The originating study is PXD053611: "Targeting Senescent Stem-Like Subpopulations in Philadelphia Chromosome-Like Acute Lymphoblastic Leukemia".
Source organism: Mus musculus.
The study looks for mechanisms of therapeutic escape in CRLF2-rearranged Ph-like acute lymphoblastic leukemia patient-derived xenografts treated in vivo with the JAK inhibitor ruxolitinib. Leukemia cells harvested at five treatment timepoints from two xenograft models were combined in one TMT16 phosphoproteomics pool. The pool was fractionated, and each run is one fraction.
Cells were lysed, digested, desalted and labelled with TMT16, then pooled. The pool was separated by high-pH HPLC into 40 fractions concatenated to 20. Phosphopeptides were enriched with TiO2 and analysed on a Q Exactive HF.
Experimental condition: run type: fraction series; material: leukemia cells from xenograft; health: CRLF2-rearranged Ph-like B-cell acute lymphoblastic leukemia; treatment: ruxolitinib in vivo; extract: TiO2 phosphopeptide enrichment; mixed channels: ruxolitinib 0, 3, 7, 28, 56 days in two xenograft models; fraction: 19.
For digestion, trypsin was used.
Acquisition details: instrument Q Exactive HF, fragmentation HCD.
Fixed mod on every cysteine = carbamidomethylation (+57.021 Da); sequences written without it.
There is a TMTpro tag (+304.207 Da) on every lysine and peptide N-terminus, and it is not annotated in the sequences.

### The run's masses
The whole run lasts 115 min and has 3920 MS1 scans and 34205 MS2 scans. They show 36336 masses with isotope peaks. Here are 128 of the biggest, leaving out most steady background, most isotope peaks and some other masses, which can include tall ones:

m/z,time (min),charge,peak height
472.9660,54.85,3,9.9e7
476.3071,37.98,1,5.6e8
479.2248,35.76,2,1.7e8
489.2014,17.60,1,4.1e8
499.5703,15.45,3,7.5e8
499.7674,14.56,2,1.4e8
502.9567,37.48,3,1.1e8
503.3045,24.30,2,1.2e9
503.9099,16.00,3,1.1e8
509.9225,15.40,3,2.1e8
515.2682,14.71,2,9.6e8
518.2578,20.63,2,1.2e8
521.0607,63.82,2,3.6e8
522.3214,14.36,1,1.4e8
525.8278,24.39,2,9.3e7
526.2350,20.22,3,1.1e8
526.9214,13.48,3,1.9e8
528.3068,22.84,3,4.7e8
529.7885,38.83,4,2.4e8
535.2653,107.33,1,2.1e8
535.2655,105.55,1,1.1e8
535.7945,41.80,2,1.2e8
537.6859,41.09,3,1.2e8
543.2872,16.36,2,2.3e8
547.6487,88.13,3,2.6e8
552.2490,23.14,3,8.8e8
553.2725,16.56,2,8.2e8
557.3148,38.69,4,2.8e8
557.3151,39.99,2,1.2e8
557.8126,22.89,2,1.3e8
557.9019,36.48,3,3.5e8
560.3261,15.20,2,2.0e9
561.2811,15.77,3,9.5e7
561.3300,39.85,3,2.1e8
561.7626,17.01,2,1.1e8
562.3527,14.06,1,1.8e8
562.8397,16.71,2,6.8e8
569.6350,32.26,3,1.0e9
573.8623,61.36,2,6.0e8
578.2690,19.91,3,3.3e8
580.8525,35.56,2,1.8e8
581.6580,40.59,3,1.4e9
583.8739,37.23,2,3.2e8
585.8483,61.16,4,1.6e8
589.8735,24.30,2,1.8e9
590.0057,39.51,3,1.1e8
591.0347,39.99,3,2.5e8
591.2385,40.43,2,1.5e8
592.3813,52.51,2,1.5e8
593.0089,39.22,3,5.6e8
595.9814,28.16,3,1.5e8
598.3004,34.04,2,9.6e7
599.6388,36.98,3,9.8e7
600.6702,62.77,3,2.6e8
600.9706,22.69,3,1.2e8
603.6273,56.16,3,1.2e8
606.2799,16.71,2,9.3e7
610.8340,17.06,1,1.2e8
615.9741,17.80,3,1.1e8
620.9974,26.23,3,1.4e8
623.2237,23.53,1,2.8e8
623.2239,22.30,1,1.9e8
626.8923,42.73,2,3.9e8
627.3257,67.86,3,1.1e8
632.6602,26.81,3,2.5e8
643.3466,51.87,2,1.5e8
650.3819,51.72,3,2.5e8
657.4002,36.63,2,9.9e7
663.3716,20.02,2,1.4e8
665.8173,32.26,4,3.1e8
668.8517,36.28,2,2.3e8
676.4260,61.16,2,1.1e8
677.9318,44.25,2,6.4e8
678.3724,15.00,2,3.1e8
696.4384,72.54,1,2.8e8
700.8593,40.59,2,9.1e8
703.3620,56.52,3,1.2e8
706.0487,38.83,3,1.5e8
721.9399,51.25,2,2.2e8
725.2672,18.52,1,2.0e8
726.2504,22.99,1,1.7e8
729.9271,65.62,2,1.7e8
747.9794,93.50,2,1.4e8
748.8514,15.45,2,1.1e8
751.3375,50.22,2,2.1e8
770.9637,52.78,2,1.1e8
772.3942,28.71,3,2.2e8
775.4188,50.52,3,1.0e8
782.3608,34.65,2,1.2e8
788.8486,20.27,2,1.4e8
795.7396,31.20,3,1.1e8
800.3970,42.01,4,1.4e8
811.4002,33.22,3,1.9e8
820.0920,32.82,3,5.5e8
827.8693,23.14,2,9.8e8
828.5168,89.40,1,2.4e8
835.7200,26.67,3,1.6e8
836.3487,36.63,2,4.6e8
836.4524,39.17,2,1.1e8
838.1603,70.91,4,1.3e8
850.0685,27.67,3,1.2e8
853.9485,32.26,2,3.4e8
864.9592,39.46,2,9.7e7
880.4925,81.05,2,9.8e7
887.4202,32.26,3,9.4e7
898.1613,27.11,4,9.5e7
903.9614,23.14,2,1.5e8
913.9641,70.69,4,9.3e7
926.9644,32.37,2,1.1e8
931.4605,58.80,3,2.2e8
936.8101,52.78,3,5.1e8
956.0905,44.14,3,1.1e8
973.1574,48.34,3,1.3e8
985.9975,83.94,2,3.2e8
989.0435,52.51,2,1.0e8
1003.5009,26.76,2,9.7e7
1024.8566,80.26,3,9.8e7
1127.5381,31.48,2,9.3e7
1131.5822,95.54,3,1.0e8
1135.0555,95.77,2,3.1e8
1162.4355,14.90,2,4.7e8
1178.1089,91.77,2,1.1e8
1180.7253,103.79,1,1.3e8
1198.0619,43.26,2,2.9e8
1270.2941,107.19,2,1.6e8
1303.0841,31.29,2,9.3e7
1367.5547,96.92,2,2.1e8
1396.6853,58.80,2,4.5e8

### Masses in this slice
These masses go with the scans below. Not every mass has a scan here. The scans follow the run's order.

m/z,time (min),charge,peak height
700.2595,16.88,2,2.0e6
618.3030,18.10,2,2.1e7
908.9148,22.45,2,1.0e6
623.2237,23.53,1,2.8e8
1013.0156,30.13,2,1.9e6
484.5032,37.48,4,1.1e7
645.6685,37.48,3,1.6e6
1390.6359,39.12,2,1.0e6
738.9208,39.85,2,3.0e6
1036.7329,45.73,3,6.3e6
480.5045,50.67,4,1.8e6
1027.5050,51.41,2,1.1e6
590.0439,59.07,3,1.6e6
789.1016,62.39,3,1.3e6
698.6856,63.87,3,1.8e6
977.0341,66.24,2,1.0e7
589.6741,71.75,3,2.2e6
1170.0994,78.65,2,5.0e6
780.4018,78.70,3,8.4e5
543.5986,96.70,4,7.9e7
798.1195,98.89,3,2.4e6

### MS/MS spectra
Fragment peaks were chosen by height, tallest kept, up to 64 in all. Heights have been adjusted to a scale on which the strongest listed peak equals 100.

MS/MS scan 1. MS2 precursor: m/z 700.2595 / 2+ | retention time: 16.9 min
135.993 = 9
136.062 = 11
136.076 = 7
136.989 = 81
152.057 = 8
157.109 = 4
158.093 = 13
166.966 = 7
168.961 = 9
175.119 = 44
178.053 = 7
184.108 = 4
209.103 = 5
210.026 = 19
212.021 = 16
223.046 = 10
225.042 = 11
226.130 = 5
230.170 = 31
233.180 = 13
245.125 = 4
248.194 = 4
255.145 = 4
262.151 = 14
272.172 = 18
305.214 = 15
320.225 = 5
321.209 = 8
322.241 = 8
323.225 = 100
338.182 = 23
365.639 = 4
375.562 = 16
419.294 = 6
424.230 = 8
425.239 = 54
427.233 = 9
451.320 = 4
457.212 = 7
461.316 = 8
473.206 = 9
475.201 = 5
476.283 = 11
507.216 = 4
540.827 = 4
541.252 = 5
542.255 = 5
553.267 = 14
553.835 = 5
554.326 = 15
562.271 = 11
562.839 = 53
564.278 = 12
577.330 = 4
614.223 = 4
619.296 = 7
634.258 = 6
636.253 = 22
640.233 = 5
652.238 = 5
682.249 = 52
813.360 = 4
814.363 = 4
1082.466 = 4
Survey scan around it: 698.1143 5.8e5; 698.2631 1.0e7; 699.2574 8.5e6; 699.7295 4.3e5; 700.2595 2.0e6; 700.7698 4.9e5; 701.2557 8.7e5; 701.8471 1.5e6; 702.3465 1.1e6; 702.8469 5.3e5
Top candidate: none found

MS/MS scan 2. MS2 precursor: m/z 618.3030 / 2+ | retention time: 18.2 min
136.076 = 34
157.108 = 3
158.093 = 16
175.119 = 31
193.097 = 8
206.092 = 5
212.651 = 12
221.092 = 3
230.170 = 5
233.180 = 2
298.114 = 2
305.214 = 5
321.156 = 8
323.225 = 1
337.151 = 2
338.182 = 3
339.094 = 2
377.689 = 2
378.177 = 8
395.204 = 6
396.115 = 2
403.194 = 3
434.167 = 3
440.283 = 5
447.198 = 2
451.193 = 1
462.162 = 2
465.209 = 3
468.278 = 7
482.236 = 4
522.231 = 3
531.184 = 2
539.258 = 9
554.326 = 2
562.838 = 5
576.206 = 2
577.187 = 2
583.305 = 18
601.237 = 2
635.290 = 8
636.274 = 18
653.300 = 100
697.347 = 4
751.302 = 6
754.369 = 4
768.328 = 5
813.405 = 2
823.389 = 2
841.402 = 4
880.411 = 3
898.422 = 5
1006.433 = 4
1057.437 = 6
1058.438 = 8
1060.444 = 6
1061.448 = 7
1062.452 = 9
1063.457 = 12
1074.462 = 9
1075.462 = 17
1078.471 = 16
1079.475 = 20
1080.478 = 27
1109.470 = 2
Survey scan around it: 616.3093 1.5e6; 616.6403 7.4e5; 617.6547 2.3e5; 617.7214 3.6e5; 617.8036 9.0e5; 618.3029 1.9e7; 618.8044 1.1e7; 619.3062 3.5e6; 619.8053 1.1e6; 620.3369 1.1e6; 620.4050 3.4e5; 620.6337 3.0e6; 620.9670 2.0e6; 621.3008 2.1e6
Top candidate: YDNGSGYR - 99%
Fragment matches: 653.300 y6; 136.076 Y immonium; 175.119 y1; 636.274 y6-NH3; 583.305 b2; 158.093 y1-NH3; 539.258 y5; 321.156 y2-NH3; 635.290 y6-H2O; 378.177 y3-NH3; 193.097 int GY-CO; 468.278 b1; 751.302 y7-NH3; 395.204 y3; 768.328 y7; 305.214 cleaved tag; 898.422 b6; 440.283 a1; 841.402 b5; 754.369 b4; 482.236 y4; 697.347 b3; 522.231 y5-NH3; 880.411 b6-H2O; 221.092 int GY; 338.182 y2; 465.209 y4-NH3; 157.108 y1-H2O; 813.405 a5; 823.389 b5-H2O

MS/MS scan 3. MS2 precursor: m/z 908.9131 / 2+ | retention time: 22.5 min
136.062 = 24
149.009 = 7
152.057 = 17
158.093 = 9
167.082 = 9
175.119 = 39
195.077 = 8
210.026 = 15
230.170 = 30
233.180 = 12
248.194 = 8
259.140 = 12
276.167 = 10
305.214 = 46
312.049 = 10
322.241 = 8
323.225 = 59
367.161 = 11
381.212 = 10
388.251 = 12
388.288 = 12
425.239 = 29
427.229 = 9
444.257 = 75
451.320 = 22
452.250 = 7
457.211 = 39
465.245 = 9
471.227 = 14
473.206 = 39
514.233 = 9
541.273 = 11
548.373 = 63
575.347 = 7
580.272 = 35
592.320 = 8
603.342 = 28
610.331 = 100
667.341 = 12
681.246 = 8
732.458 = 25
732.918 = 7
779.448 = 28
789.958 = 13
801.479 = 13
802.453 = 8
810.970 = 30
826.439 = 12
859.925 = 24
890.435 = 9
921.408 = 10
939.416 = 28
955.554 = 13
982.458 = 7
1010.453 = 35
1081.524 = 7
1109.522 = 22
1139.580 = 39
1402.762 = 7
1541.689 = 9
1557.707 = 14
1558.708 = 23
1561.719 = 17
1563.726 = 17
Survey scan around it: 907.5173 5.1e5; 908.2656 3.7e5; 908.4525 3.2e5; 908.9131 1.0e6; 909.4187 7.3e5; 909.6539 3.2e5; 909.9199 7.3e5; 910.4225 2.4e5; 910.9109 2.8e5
Top candidate: CDSGSQAVPS(+79.97)PATR - 99%
Fragment matches: 610.331 y6-H3PO4; 444.257 y4; 305.214 cleaved tag; 175.119 y1; 1139.580 y12-H3PO4; 580.272 b2; 1010.453 b7; 939.416 b6; 859.925 precursor-H3PO4(2+); 1109.522 b8; 259.140 y2-NH3; 921.408 b6-H2O; 276.167 y2; 427.229 y4-NH3; 465.245 b1; 158.093 y1-NH3; 1081.524 a8; 982.458 a7

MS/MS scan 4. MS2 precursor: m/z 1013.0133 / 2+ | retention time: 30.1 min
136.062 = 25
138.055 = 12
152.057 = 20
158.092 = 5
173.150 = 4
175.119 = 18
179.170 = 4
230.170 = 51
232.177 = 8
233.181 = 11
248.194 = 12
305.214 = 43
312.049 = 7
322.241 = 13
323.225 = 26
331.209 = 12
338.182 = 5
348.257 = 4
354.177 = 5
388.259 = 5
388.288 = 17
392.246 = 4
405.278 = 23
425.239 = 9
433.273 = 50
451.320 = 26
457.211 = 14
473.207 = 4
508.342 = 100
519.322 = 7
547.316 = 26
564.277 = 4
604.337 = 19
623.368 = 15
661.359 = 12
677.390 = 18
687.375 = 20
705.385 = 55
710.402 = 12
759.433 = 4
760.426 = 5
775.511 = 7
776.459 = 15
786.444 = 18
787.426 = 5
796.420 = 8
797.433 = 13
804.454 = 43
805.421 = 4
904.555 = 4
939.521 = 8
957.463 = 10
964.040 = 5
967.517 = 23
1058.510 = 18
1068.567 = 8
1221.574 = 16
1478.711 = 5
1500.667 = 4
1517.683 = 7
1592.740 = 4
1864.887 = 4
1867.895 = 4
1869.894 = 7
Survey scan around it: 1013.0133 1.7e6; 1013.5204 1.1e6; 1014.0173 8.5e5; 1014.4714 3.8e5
Top candidate: QNGTVYTCSSDGK - 99%
Fragment matches: 508.342 y2; 705.385 b4; 433.273 b1; 804.454 b5; 305.214 cleaved tag; 451.320 y1; 547.316 b2; 405.278 a1; 967.517 b6; 687.375 b4-H2O; 604.337 b3; 1058.510 y7; 677.390 a4; 786.444 b5-H2O; 1221.574 y8; 623.368 y3; 776.459 a5; 797.433 y5; 710.402 y4; 957.463 y6; 1068.567 b7; 939.521 a6; 519.322 a2; 1517.683 b11; 787.426 b5-NH3; 1478.711 y11; 1500.667 b11-NH3; 1592.740 y12

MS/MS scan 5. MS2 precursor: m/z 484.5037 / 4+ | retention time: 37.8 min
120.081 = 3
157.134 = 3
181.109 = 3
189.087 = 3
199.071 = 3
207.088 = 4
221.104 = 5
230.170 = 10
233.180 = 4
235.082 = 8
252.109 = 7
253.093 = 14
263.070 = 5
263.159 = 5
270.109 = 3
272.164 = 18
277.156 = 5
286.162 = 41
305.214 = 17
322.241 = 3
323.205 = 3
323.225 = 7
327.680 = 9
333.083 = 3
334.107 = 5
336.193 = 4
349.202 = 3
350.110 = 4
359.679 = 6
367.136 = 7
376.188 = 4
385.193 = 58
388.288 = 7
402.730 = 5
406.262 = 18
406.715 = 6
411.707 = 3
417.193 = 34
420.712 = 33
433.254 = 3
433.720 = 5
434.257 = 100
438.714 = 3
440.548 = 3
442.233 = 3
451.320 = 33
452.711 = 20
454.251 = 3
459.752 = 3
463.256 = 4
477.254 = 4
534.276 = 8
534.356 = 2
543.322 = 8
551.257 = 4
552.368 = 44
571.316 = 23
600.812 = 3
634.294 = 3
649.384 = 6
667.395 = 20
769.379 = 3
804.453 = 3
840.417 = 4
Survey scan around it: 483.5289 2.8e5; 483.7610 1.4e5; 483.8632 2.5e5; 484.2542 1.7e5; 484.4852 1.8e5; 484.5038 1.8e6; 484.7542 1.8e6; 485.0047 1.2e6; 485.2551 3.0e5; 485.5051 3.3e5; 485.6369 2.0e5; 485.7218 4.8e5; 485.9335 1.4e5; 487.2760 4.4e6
Top candidate: EHM(+15.99)DAINHDTK - 99%
Fragment matches: 434.257 b1; 552.368 y2; 286.162 b2(2+); 417.193 b4(2+); 451.320 y1; 571.316 b2; 667.395 y3; 452.711 b5(2+); 406.262 a1; 305.214 cleaved tag; 253.093 int HD; 543.322 a2; 252.109 int NH; 367.136 int NHD; 649.384 y3-H2O; 359.679 b3(2+); 263.070 int M(+15.99)D; 402.730 y4(2+); 277.156 b2-H2O(2+); 334.107 int M(+15.99)DA; 376.188 y10(4+); 840.417 b5-CH4SO; 769.379 b4-CH4SO; 804.453 y4; 459.752 y5(2+); 600.812 y8-NH3(2+); 534.356 y2-H2O

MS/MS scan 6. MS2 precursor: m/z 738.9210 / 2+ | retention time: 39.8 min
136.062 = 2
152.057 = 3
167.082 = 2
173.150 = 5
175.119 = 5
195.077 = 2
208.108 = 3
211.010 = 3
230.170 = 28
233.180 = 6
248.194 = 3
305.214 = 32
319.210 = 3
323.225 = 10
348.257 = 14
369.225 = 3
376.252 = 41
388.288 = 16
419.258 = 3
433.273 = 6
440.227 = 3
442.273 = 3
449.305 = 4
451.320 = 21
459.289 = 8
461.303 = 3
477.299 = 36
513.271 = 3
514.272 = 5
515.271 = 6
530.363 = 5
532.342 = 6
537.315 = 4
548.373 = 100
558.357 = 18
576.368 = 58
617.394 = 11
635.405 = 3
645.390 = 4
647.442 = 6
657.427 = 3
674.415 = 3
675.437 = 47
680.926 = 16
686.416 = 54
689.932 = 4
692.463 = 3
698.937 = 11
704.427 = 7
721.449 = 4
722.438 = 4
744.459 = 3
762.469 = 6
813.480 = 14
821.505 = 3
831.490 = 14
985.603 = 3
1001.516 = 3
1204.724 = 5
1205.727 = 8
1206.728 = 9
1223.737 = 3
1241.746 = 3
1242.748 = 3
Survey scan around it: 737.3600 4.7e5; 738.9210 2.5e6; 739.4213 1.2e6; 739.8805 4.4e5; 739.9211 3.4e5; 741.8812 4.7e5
Top candidate: ATVVSS(+79.97)PK - 95%
Fragment matches: 548.373 y2; 576.368 b3; 675.437 b4; 376.252 b1; 477.299 b2; 305.214 cleaved tag; 451.320 y1; 558.357 b3-H2O; 348.257 a1; 831.490 b6-H3PO4; 617.394 y3-H3PO4; 459.289 b2-H2O; 704.427 y4-H3PO4; 762.469 b5; 647.442 a4; 530.363 y2-H2O; 689.932 precursor-H3PO4(2+); 449.305 a2; 744.459 b5-H2O; 657.427 b4-H2O

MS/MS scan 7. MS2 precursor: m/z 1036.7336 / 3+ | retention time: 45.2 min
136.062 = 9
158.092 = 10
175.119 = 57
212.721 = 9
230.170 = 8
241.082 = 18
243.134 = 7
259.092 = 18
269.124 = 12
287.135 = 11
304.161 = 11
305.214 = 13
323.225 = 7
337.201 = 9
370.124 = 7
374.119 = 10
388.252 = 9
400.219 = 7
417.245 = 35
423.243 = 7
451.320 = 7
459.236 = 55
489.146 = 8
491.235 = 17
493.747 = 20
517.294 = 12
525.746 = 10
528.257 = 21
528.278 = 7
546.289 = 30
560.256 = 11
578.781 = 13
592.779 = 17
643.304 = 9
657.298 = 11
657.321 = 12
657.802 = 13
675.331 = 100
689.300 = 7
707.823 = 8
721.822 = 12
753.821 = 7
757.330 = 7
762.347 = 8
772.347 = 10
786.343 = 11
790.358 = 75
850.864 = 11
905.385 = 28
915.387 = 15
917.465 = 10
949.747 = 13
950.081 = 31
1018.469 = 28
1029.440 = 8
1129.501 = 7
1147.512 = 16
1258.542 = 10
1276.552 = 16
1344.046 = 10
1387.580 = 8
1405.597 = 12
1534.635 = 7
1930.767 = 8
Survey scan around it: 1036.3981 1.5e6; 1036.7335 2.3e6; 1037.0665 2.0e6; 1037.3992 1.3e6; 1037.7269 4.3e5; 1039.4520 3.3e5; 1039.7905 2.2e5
Top candidate: no reliable match

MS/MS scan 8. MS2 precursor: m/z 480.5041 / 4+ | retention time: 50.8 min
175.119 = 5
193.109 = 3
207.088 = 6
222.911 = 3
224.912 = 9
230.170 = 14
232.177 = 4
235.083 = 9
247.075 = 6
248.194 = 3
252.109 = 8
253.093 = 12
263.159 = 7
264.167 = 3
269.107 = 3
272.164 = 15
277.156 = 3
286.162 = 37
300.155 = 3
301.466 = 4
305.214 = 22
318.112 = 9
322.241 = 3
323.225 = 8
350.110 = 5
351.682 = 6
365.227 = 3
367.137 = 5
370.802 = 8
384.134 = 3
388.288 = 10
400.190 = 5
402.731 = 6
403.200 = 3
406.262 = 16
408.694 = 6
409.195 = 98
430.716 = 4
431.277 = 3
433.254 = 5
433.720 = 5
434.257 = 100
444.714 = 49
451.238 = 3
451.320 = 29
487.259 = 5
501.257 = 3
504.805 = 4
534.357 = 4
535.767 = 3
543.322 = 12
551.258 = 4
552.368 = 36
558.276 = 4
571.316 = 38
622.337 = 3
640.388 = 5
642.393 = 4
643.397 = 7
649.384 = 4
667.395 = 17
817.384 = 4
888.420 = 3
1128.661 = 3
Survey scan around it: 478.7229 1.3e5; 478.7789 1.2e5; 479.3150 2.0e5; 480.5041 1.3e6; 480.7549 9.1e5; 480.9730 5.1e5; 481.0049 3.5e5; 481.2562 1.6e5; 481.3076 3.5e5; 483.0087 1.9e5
Compared with scan 5, this peptide measures about 16.00 Da lighter. Recurring here: that scan's b1, b2, b2(2+), y1, y2, y3 and y4(2+). Shifted by that mass, divided by the ion's charge: scan 5's b3(2+) to 351.682, b4(2+) to 409.195, b5(2+) to 444.714.
Top candidate: EHMDAINHDTK - 99%
Fragment matches: 434.257 b1; 409.195 b4(2+); 444.714 b5(2+); 571.316 b2; 286.162 b2(2+); 552.368 y2; 451.320 y1; 305.214 cleaved tag; 667.395 y3; 406.262 a1; 543.322 a2; 253.093 int HD; 318.112 int MDA; 252.109 int NH; 247.075 int MD; 402.731 y4(2+); 351.682 b3(2+); 400.190 b4-H2O(2+); 367.137 int NHD; 558.276 b7(2+); 817.384 b4; 534.357 y2-H2O; 649.384 y3-H2O; 888.420 b5; 300.155 int DAI; 269.107 int HM; 277.156 b2-H2O(2+); 501.257 b6(2+); 384.134 int HMD; 451.238 y5-NH3(2+)

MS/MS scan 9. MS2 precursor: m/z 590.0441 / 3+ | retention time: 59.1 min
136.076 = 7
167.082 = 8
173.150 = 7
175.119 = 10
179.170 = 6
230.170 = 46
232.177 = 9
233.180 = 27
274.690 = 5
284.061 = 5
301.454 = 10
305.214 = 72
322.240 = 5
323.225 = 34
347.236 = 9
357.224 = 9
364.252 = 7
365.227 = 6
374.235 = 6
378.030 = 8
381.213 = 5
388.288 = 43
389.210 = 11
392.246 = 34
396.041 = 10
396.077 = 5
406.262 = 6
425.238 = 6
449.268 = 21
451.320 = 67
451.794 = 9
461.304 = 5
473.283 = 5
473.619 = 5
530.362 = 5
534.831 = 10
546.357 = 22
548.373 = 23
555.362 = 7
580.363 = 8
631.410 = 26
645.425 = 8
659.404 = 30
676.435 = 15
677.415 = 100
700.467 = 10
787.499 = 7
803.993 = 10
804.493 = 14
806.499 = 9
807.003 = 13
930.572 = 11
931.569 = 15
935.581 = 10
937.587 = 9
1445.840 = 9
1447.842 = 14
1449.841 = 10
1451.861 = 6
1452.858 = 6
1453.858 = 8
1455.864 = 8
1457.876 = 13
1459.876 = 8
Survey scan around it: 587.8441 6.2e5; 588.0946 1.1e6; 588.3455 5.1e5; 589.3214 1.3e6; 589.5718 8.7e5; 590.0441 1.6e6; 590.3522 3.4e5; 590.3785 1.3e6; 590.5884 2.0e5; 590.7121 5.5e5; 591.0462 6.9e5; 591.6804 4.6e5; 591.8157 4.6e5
Top candidate: SGPIKPEK - 99%
Fragment matches: 677.415 y3; 305.214 cleaved tag; 451.320 y1; 392.246 b1; 659.404 b4; 631.410 a4; 546.357 b5(2+); 449.268 b2; 700.467 int GPIK; 580.363 y2; 555.362 y4(2+); 364.252 a1

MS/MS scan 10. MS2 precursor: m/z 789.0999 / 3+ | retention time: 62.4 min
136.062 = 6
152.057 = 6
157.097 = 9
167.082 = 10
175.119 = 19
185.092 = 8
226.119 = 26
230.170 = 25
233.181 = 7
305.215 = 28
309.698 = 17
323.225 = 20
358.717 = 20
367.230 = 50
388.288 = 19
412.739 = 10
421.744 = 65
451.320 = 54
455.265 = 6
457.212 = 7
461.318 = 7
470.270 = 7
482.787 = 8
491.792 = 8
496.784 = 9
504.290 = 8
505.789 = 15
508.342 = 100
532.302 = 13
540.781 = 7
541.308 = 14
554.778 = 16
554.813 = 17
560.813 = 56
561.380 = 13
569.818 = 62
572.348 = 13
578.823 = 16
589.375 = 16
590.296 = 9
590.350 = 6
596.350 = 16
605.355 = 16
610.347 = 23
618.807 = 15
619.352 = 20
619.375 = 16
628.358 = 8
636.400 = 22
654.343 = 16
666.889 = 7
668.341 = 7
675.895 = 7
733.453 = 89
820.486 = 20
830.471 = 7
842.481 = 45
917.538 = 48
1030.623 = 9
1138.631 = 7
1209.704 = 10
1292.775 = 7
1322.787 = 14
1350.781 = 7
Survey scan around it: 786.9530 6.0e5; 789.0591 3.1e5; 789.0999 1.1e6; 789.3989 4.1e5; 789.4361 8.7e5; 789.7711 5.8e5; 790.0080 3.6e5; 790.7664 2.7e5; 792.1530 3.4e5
Top candidate: RGAPSS(+79.97)PAAGVLPSPQGK - 90%; RGAPS(+79.97)SPAAGVLPSPQGK - 10%
Fragment matches for the first candidate: 508.342 y2; 733.453 y4; 421.744 b6-H3PO4(2+); 569.818 b10-H3PO4(2+); 451.320 y1; 367.230 y4(2+); 917.538 y6; 842.481 b6-H3PO4; 305.215 cleaved tag; 226.119 int PQ; 636.400 y3; 820.486 y5; 619.352 b11-H3PO4(2+); 358.717 y4-NH3(2+); 589.375 b3; 619.375 y3-NH3; 554.778 b8(2+); 505.789 b8-H3PO4(2+); 618.807 b10(2+); 541.308 b9-H3PO4(2+); 561.380 a3; 572.348 b3-NH3; 167.082 int PS-H2O; 157.097 int GV; 590.296 b9(2+); 1030.623 y7; 185.092 int PS; 470.270 b7-H3PO4(2+); 675.895 b12-H3PO4(2+); 1350.781 b12-H3PO4; 668.341 b11(2+); 461.318 b1; 1138.631 b10-H3PO4

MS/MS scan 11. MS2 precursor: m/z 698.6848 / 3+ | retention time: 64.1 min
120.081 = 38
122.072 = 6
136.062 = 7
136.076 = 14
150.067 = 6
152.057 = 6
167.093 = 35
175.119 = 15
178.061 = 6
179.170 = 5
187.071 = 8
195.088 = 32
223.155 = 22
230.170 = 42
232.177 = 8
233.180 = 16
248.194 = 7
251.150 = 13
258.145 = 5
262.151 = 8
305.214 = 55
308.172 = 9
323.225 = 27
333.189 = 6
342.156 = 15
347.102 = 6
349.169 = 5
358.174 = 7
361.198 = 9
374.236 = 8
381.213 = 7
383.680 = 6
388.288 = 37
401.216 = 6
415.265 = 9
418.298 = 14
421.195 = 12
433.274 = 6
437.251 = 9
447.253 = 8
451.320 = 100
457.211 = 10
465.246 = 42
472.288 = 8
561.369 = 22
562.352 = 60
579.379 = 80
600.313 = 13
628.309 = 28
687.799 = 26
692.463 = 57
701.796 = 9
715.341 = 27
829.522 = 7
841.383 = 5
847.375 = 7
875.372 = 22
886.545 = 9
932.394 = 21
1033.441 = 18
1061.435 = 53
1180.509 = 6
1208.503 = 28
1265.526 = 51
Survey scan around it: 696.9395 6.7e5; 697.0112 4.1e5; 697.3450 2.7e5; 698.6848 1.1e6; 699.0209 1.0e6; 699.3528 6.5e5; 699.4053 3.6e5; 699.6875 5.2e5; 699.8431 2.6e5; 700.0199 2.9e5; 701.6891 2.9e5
Top candidate: CYSCGEFGHIQK - 99%
Fragment matches: 451.320 y1; 579.379 y2; 562.352 y2-NH3; 692.463 y3; 305.214 cleaved tag; 1061.435 b6; 1265.526 b8; 465.246 b1; 120.081 F immonium; 167.093 int GH-CO; 195.088 int GH; 628.309 b2; 1208.503 b7; 715.341 b3; 561.369 y2-H2O; 875.372 b4; 223.155 int HI-CO; 932.394 b5; 1033.441 a6; 342.156 int FGH; 136.076 Y immonium; 600.313 a2; 251.150 int HI; 437.251 a1; 886.545 y5; 701.796 b9(2+); 308.172 int GHI; 415.265 y4(2+); 187.071 int GE; 847.375 a4; 829.522 y4; 1180.509 a7; 347.102 int CGE

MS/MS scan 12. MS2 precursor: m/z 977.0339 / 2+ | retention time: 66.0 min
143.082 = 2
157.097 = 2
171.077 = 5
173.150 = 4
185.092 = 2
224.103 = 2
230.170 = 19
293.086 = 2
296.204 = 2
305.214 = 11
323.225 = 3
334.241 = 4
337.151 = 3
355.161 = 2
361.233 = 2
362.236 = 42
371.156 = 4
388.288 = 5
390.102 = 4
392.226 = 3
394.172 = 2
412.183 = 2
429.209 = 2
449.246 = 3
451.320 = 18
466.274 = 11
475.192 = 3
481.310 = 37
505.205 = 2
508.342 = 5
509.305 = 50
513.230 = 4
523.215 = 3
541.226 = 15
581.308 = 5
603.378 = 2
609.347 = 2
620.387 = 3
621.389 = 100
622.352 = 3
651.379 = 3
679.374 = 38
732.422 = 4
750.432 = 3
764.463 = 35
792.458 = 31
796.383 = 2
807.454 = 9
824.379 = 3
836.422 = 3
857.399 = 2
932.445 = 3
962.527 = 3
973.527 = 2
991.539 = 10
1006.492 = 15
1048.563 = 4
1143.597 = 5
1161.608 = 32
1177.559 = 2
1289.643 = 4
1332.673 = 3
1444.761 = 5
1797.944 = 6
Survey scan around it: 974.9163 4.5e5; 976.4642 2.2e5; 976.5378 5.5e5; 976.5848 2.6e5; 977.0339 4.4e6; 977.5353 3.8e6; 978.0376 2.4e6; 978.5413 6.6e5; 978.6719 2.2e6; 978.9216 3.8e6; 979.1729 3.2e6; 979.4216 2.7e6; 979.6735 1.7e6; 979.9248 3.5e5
Top candidate: GFP(+15.99)GLP(+15.99)GPSGEP(+15.99)GK - 90%
Fragment matches: 621.389 y3; 509.305 b2; 362.236 b1; 679.374 b4; 481.310 a2; 764.463 a5; 1161.608 y9; 792.458 b5; 451.320 y1; 541.226 int P(+15.99)GPSGE; 305.214 cleaved tag; 991.539 y7; 807.454 y5; 171.077 int P(+15.99)G; 1444.761 y12; 508.342 y2; 1143.597 y9-H2O; 581.308 y9(2+); 334.241 a1; 371.156 int PSGE; 1048.563 y8; 732.422 y4-H2O; 962.527 b7; 750.432 y4; 622.352 b3; 1332.673 b11; 651.379 a4; 355.161 int P(+15.99)GPS; 157.097 int PS-CO; 973.527 y7-H2O; 143.082 int P(+15.99)G-CO; 185.092 int PS; 603.378 y3-H2O; 412.183 int P(+15.99)GPSG

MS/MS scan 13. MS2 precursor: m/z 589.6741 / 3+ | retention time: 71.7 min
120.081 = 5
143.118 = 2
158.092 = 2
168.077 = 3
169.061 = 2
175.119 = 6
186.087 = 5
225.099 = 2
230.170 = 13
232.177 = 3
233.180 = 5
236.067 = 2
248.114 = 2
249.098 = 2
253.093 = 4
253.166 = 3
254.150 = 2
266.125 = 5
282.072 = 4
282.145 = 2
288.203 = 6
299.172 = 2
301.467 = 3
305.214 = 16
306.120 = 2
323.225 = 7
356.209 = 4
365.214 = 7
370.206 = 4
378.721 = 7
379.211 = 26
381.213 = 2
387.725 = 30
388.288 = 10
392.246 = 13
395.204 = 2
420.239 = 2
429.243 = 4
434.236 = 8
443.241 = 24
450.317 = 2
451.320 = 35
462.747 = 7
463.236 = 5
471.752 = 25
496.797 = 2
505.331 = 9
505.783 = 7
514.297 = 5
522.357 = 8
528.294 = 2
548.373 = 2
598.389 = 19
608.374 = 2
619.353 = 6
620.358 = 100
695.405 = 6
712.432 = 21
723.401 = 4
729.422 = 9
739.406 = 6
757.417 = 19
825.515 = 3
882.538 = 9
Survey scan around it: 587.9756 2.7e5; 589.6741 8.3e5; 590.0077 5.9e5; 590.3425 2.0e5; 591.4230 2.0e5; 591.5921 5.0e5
Top candidate: SLDHQGINFK - 99%
Fragment matches: 620.358 b3; 451.320 y1; 379.211 b4(2+); 471.752 b6(2+); 443.241 b5(2+); 712.432 y3; 757.417 b4; 598.389 y2; 305.214 cleaved tag; 392.246 b1; 729.422 a4; 505.331 b2; 882.538 y5; 434.236 b5-H2O(2+); 462.747 b6-H2O(2+); 695.405 y3-NH3; 739.406 b4-H2O; 186.087 int QG; 266.125 int HQ; 463.236 b6-NH3(2+); 120.081 F immonium; 370.206 b4-H2O(2+); 253.093 int DH; 825.515 y4; 225.099 int DH-CO; 158.092 int QG-CO; 528.294 b7(2+); 299.172 int QGI

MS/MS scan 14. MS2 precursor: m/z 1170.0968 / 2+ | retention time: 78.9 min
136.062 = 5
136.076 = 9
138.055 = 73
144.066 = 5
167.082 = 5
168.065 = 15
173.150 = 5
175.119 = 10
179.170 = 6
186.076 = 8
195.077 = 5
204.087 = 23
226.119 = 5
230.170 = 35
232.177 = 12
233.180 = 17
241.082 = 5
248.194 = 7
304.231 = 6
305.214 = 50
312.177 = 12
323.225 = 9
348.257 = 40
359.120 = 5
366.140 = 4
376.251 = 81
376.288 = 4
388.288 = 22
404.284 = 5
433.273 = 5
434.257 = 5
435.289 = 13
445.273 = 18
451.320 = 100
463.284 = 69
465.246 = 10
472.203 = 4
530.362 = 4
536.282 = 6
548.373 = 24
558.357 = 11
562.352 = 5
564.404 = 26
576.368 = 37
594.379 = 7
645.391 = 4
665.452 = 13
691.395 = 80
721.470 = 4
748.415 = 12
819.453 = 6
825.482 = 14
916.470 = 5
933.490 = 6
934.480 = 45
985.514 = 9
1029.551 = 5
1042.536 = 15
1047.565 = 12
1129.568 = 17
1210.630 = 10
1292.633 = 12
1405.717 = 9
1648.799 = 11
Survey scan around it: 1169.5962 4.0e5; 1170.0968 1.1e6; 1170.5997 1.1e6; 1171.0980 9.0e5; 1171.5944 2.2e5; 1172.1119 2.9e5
Top candidate: ASLN(+0.98)GADIYSGCCTLK - 99%
Fragment matches: 451.320 y1; 376.251 b1; 691.395 b4; 463.284 b2; 305.214 cleaved tag; 934.480 b7; 348.257 a1; 576.368 b3; 564.404 y2; 548.373 a3; 445.273 b2-H2O; 1129.568 y7; 1042.536 y6; 825.482 y4; 665.452 y3; 435.289 a2; 748.415 b5; 1292.633 y8; 1047.565 b8; 558.357 b3-H2O; 1648.799 y12; 1210.630 b9; 1405.717 y9; 985.514 y5; 136.076 Y immonium; 819.453 b6; 359.120 int N(+0.98)GAD; 916.470 b7-H2O; 1029.551 b8-H2O

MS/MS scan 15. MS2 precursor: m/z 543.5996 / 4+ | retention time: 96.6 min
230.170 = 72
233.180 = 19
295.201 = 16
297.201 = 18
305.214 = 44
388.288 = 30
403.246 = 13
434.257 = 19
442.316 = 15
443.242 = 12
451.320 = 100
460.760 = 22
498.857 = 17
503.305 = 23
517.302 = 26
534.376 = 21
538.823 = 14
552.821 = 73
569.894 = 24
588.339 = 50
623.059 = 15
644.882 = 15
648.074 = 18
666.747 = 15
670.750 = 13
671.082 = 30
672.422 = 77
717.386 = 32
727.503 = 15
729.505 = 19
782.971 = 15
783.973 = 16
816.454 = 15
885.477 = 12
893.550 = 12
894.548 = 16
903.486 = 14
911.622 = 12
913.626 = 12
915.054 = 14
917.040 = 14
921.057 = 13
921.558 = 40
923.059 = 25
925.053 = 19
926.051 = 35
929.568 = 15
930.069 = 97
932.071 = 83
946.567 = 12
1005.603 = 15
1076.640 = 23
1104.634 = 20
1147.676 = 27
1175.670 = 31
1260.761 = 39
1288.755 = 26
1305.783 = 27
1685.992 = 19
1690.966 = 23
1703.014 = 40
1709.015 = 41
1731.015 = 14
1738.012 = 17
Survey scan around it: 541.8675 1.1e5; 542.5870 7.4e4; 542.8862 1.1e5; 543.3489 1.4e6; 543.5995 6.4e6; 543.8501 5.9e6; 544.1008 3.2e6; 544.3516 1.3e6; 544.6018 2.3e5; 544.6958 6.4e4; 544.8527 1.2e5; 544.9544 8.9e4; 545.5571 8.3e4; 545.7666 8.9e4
Top candidate: ERSGVSLAALKK - 99%
Fragment matches: 451.320 y1; 552.821 b8(2+); 588.339 b9(2+); 305.214 cleaved tag; 1260.761 a10; 717.386 b4-NH3; 1175.670 b9; 1147.676 a9; 1288.755 b10; 517.302 b7(2+); 569.894 y5(2+); 1076.640 a8; 460.760 b6(2+); 534.376 y4(2+); 1104.634 b8; 434.257 b1; 498.857 y3(2+); 644.882 b10(2+); 816.454 b5-NH3; 442.316 y2(2+); 903.486 b6-NH3

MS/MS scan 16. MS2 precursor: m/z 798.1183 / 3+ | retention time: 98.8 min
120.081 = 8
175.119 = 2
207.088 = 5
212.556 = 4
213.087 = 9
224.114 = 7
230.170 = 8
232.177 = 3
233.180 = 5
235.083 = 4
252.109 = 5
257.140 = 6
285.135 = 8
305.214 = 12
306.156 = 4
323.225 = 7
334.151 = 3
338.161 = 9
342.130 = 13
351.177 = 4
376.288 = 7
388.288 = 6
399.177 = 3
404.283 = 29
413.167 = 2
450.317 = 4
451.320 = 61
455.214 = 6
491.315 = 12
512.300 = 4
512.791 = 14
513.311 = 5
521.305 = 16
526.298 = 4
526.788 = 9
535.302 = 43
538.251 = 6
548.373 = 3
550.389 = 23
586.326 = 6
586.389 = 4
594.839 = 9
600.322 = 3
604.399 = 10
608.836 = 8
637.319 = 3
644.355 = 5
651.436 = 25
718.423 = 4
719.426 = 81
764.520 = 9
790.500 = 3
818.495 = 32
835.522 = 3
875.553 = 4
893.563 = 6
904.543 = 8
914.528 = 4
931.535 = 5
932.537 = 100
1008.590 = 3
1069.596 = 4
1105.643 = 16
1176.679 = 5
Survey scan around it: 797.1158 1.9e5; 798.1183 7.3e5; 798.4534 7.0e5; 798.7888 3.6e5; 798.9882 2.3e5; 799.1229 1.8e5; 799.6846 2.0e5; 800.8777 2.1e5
Top candidate: VSLDVNHFAPDELTVK - 99%
Fragment matches: 932.537 b6; 719.426 b4; 451.320 y1; 535.302 b7(2+); 818.495 b5; 404.283 b1; 651.436 y3; 550.389 y2; 1105.643 y7; 342.130 int PDE; 305.214 cleaved tag; 491.315 b2; 604.399 b3; 213.087 int PD; 764.520 y4; 526.788 b7-NH3(2+); 120.081 F immonium; 608.836 b8(2+); 904.543 a6; 285.135 int HF; 376.288 a1; 224.114 int NH-CO; 893.563 y5; 455.214 int PDEL; 257.140 int HF-CO; 644.355 b9(2+); 252.109 int NH; 1176.679 y8; 1069.596 b7; 526.298 b7-H2O(2+); 351.177 int VNH; 914.528 b6-H2O; 586.389 b3-H2O; 875.553 y5-H2O; 399.177 int NHF; 600.322 b8-NH3(2+); 1008.590 y6; 790.500 a5; 413.167 int APDE

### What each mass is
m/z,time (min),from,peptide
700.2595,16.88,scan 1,unknown
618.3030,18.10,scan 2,YDNGSGYR
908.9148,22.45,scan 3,CDSGSQAVPS(+79.97)PATR
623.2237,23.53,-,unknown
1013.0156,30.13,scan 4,QNGTVYTCSSDGK
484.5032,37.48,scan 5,EHM(+15.99)DAINHDTK
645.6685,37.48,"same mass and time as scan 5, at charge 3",EHM(+15.99)DAINHDTK
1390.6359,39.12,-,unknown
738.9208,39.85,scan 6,ATVVSS(+79.97)PK
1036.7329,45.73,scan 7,unknown
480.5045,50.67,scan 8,EHMDAINHDTK
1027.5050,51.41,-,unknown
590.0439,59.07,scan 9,SGPIKPEK
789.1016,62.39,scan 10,RGAPSS(+79.97)PAAGVLPSPQGK (site uncertain)
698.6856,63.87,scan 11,CYSCGEFGHIQK
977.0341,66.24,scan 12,GFP(+15.99)GLP(+15.99)GPSGEP(+15.99)GK
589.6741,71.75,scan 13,SLDHQGINFK
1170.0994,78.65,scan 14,ASLN(+0.98)GADIYSGCCTLK
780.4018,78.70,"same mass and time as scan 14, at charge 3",ASLN(+0.98)GADIYSGCCTLK
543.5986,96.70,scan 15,ERSGVSLAALKK
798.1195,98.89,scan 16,VSLDVNHFAPDELTVK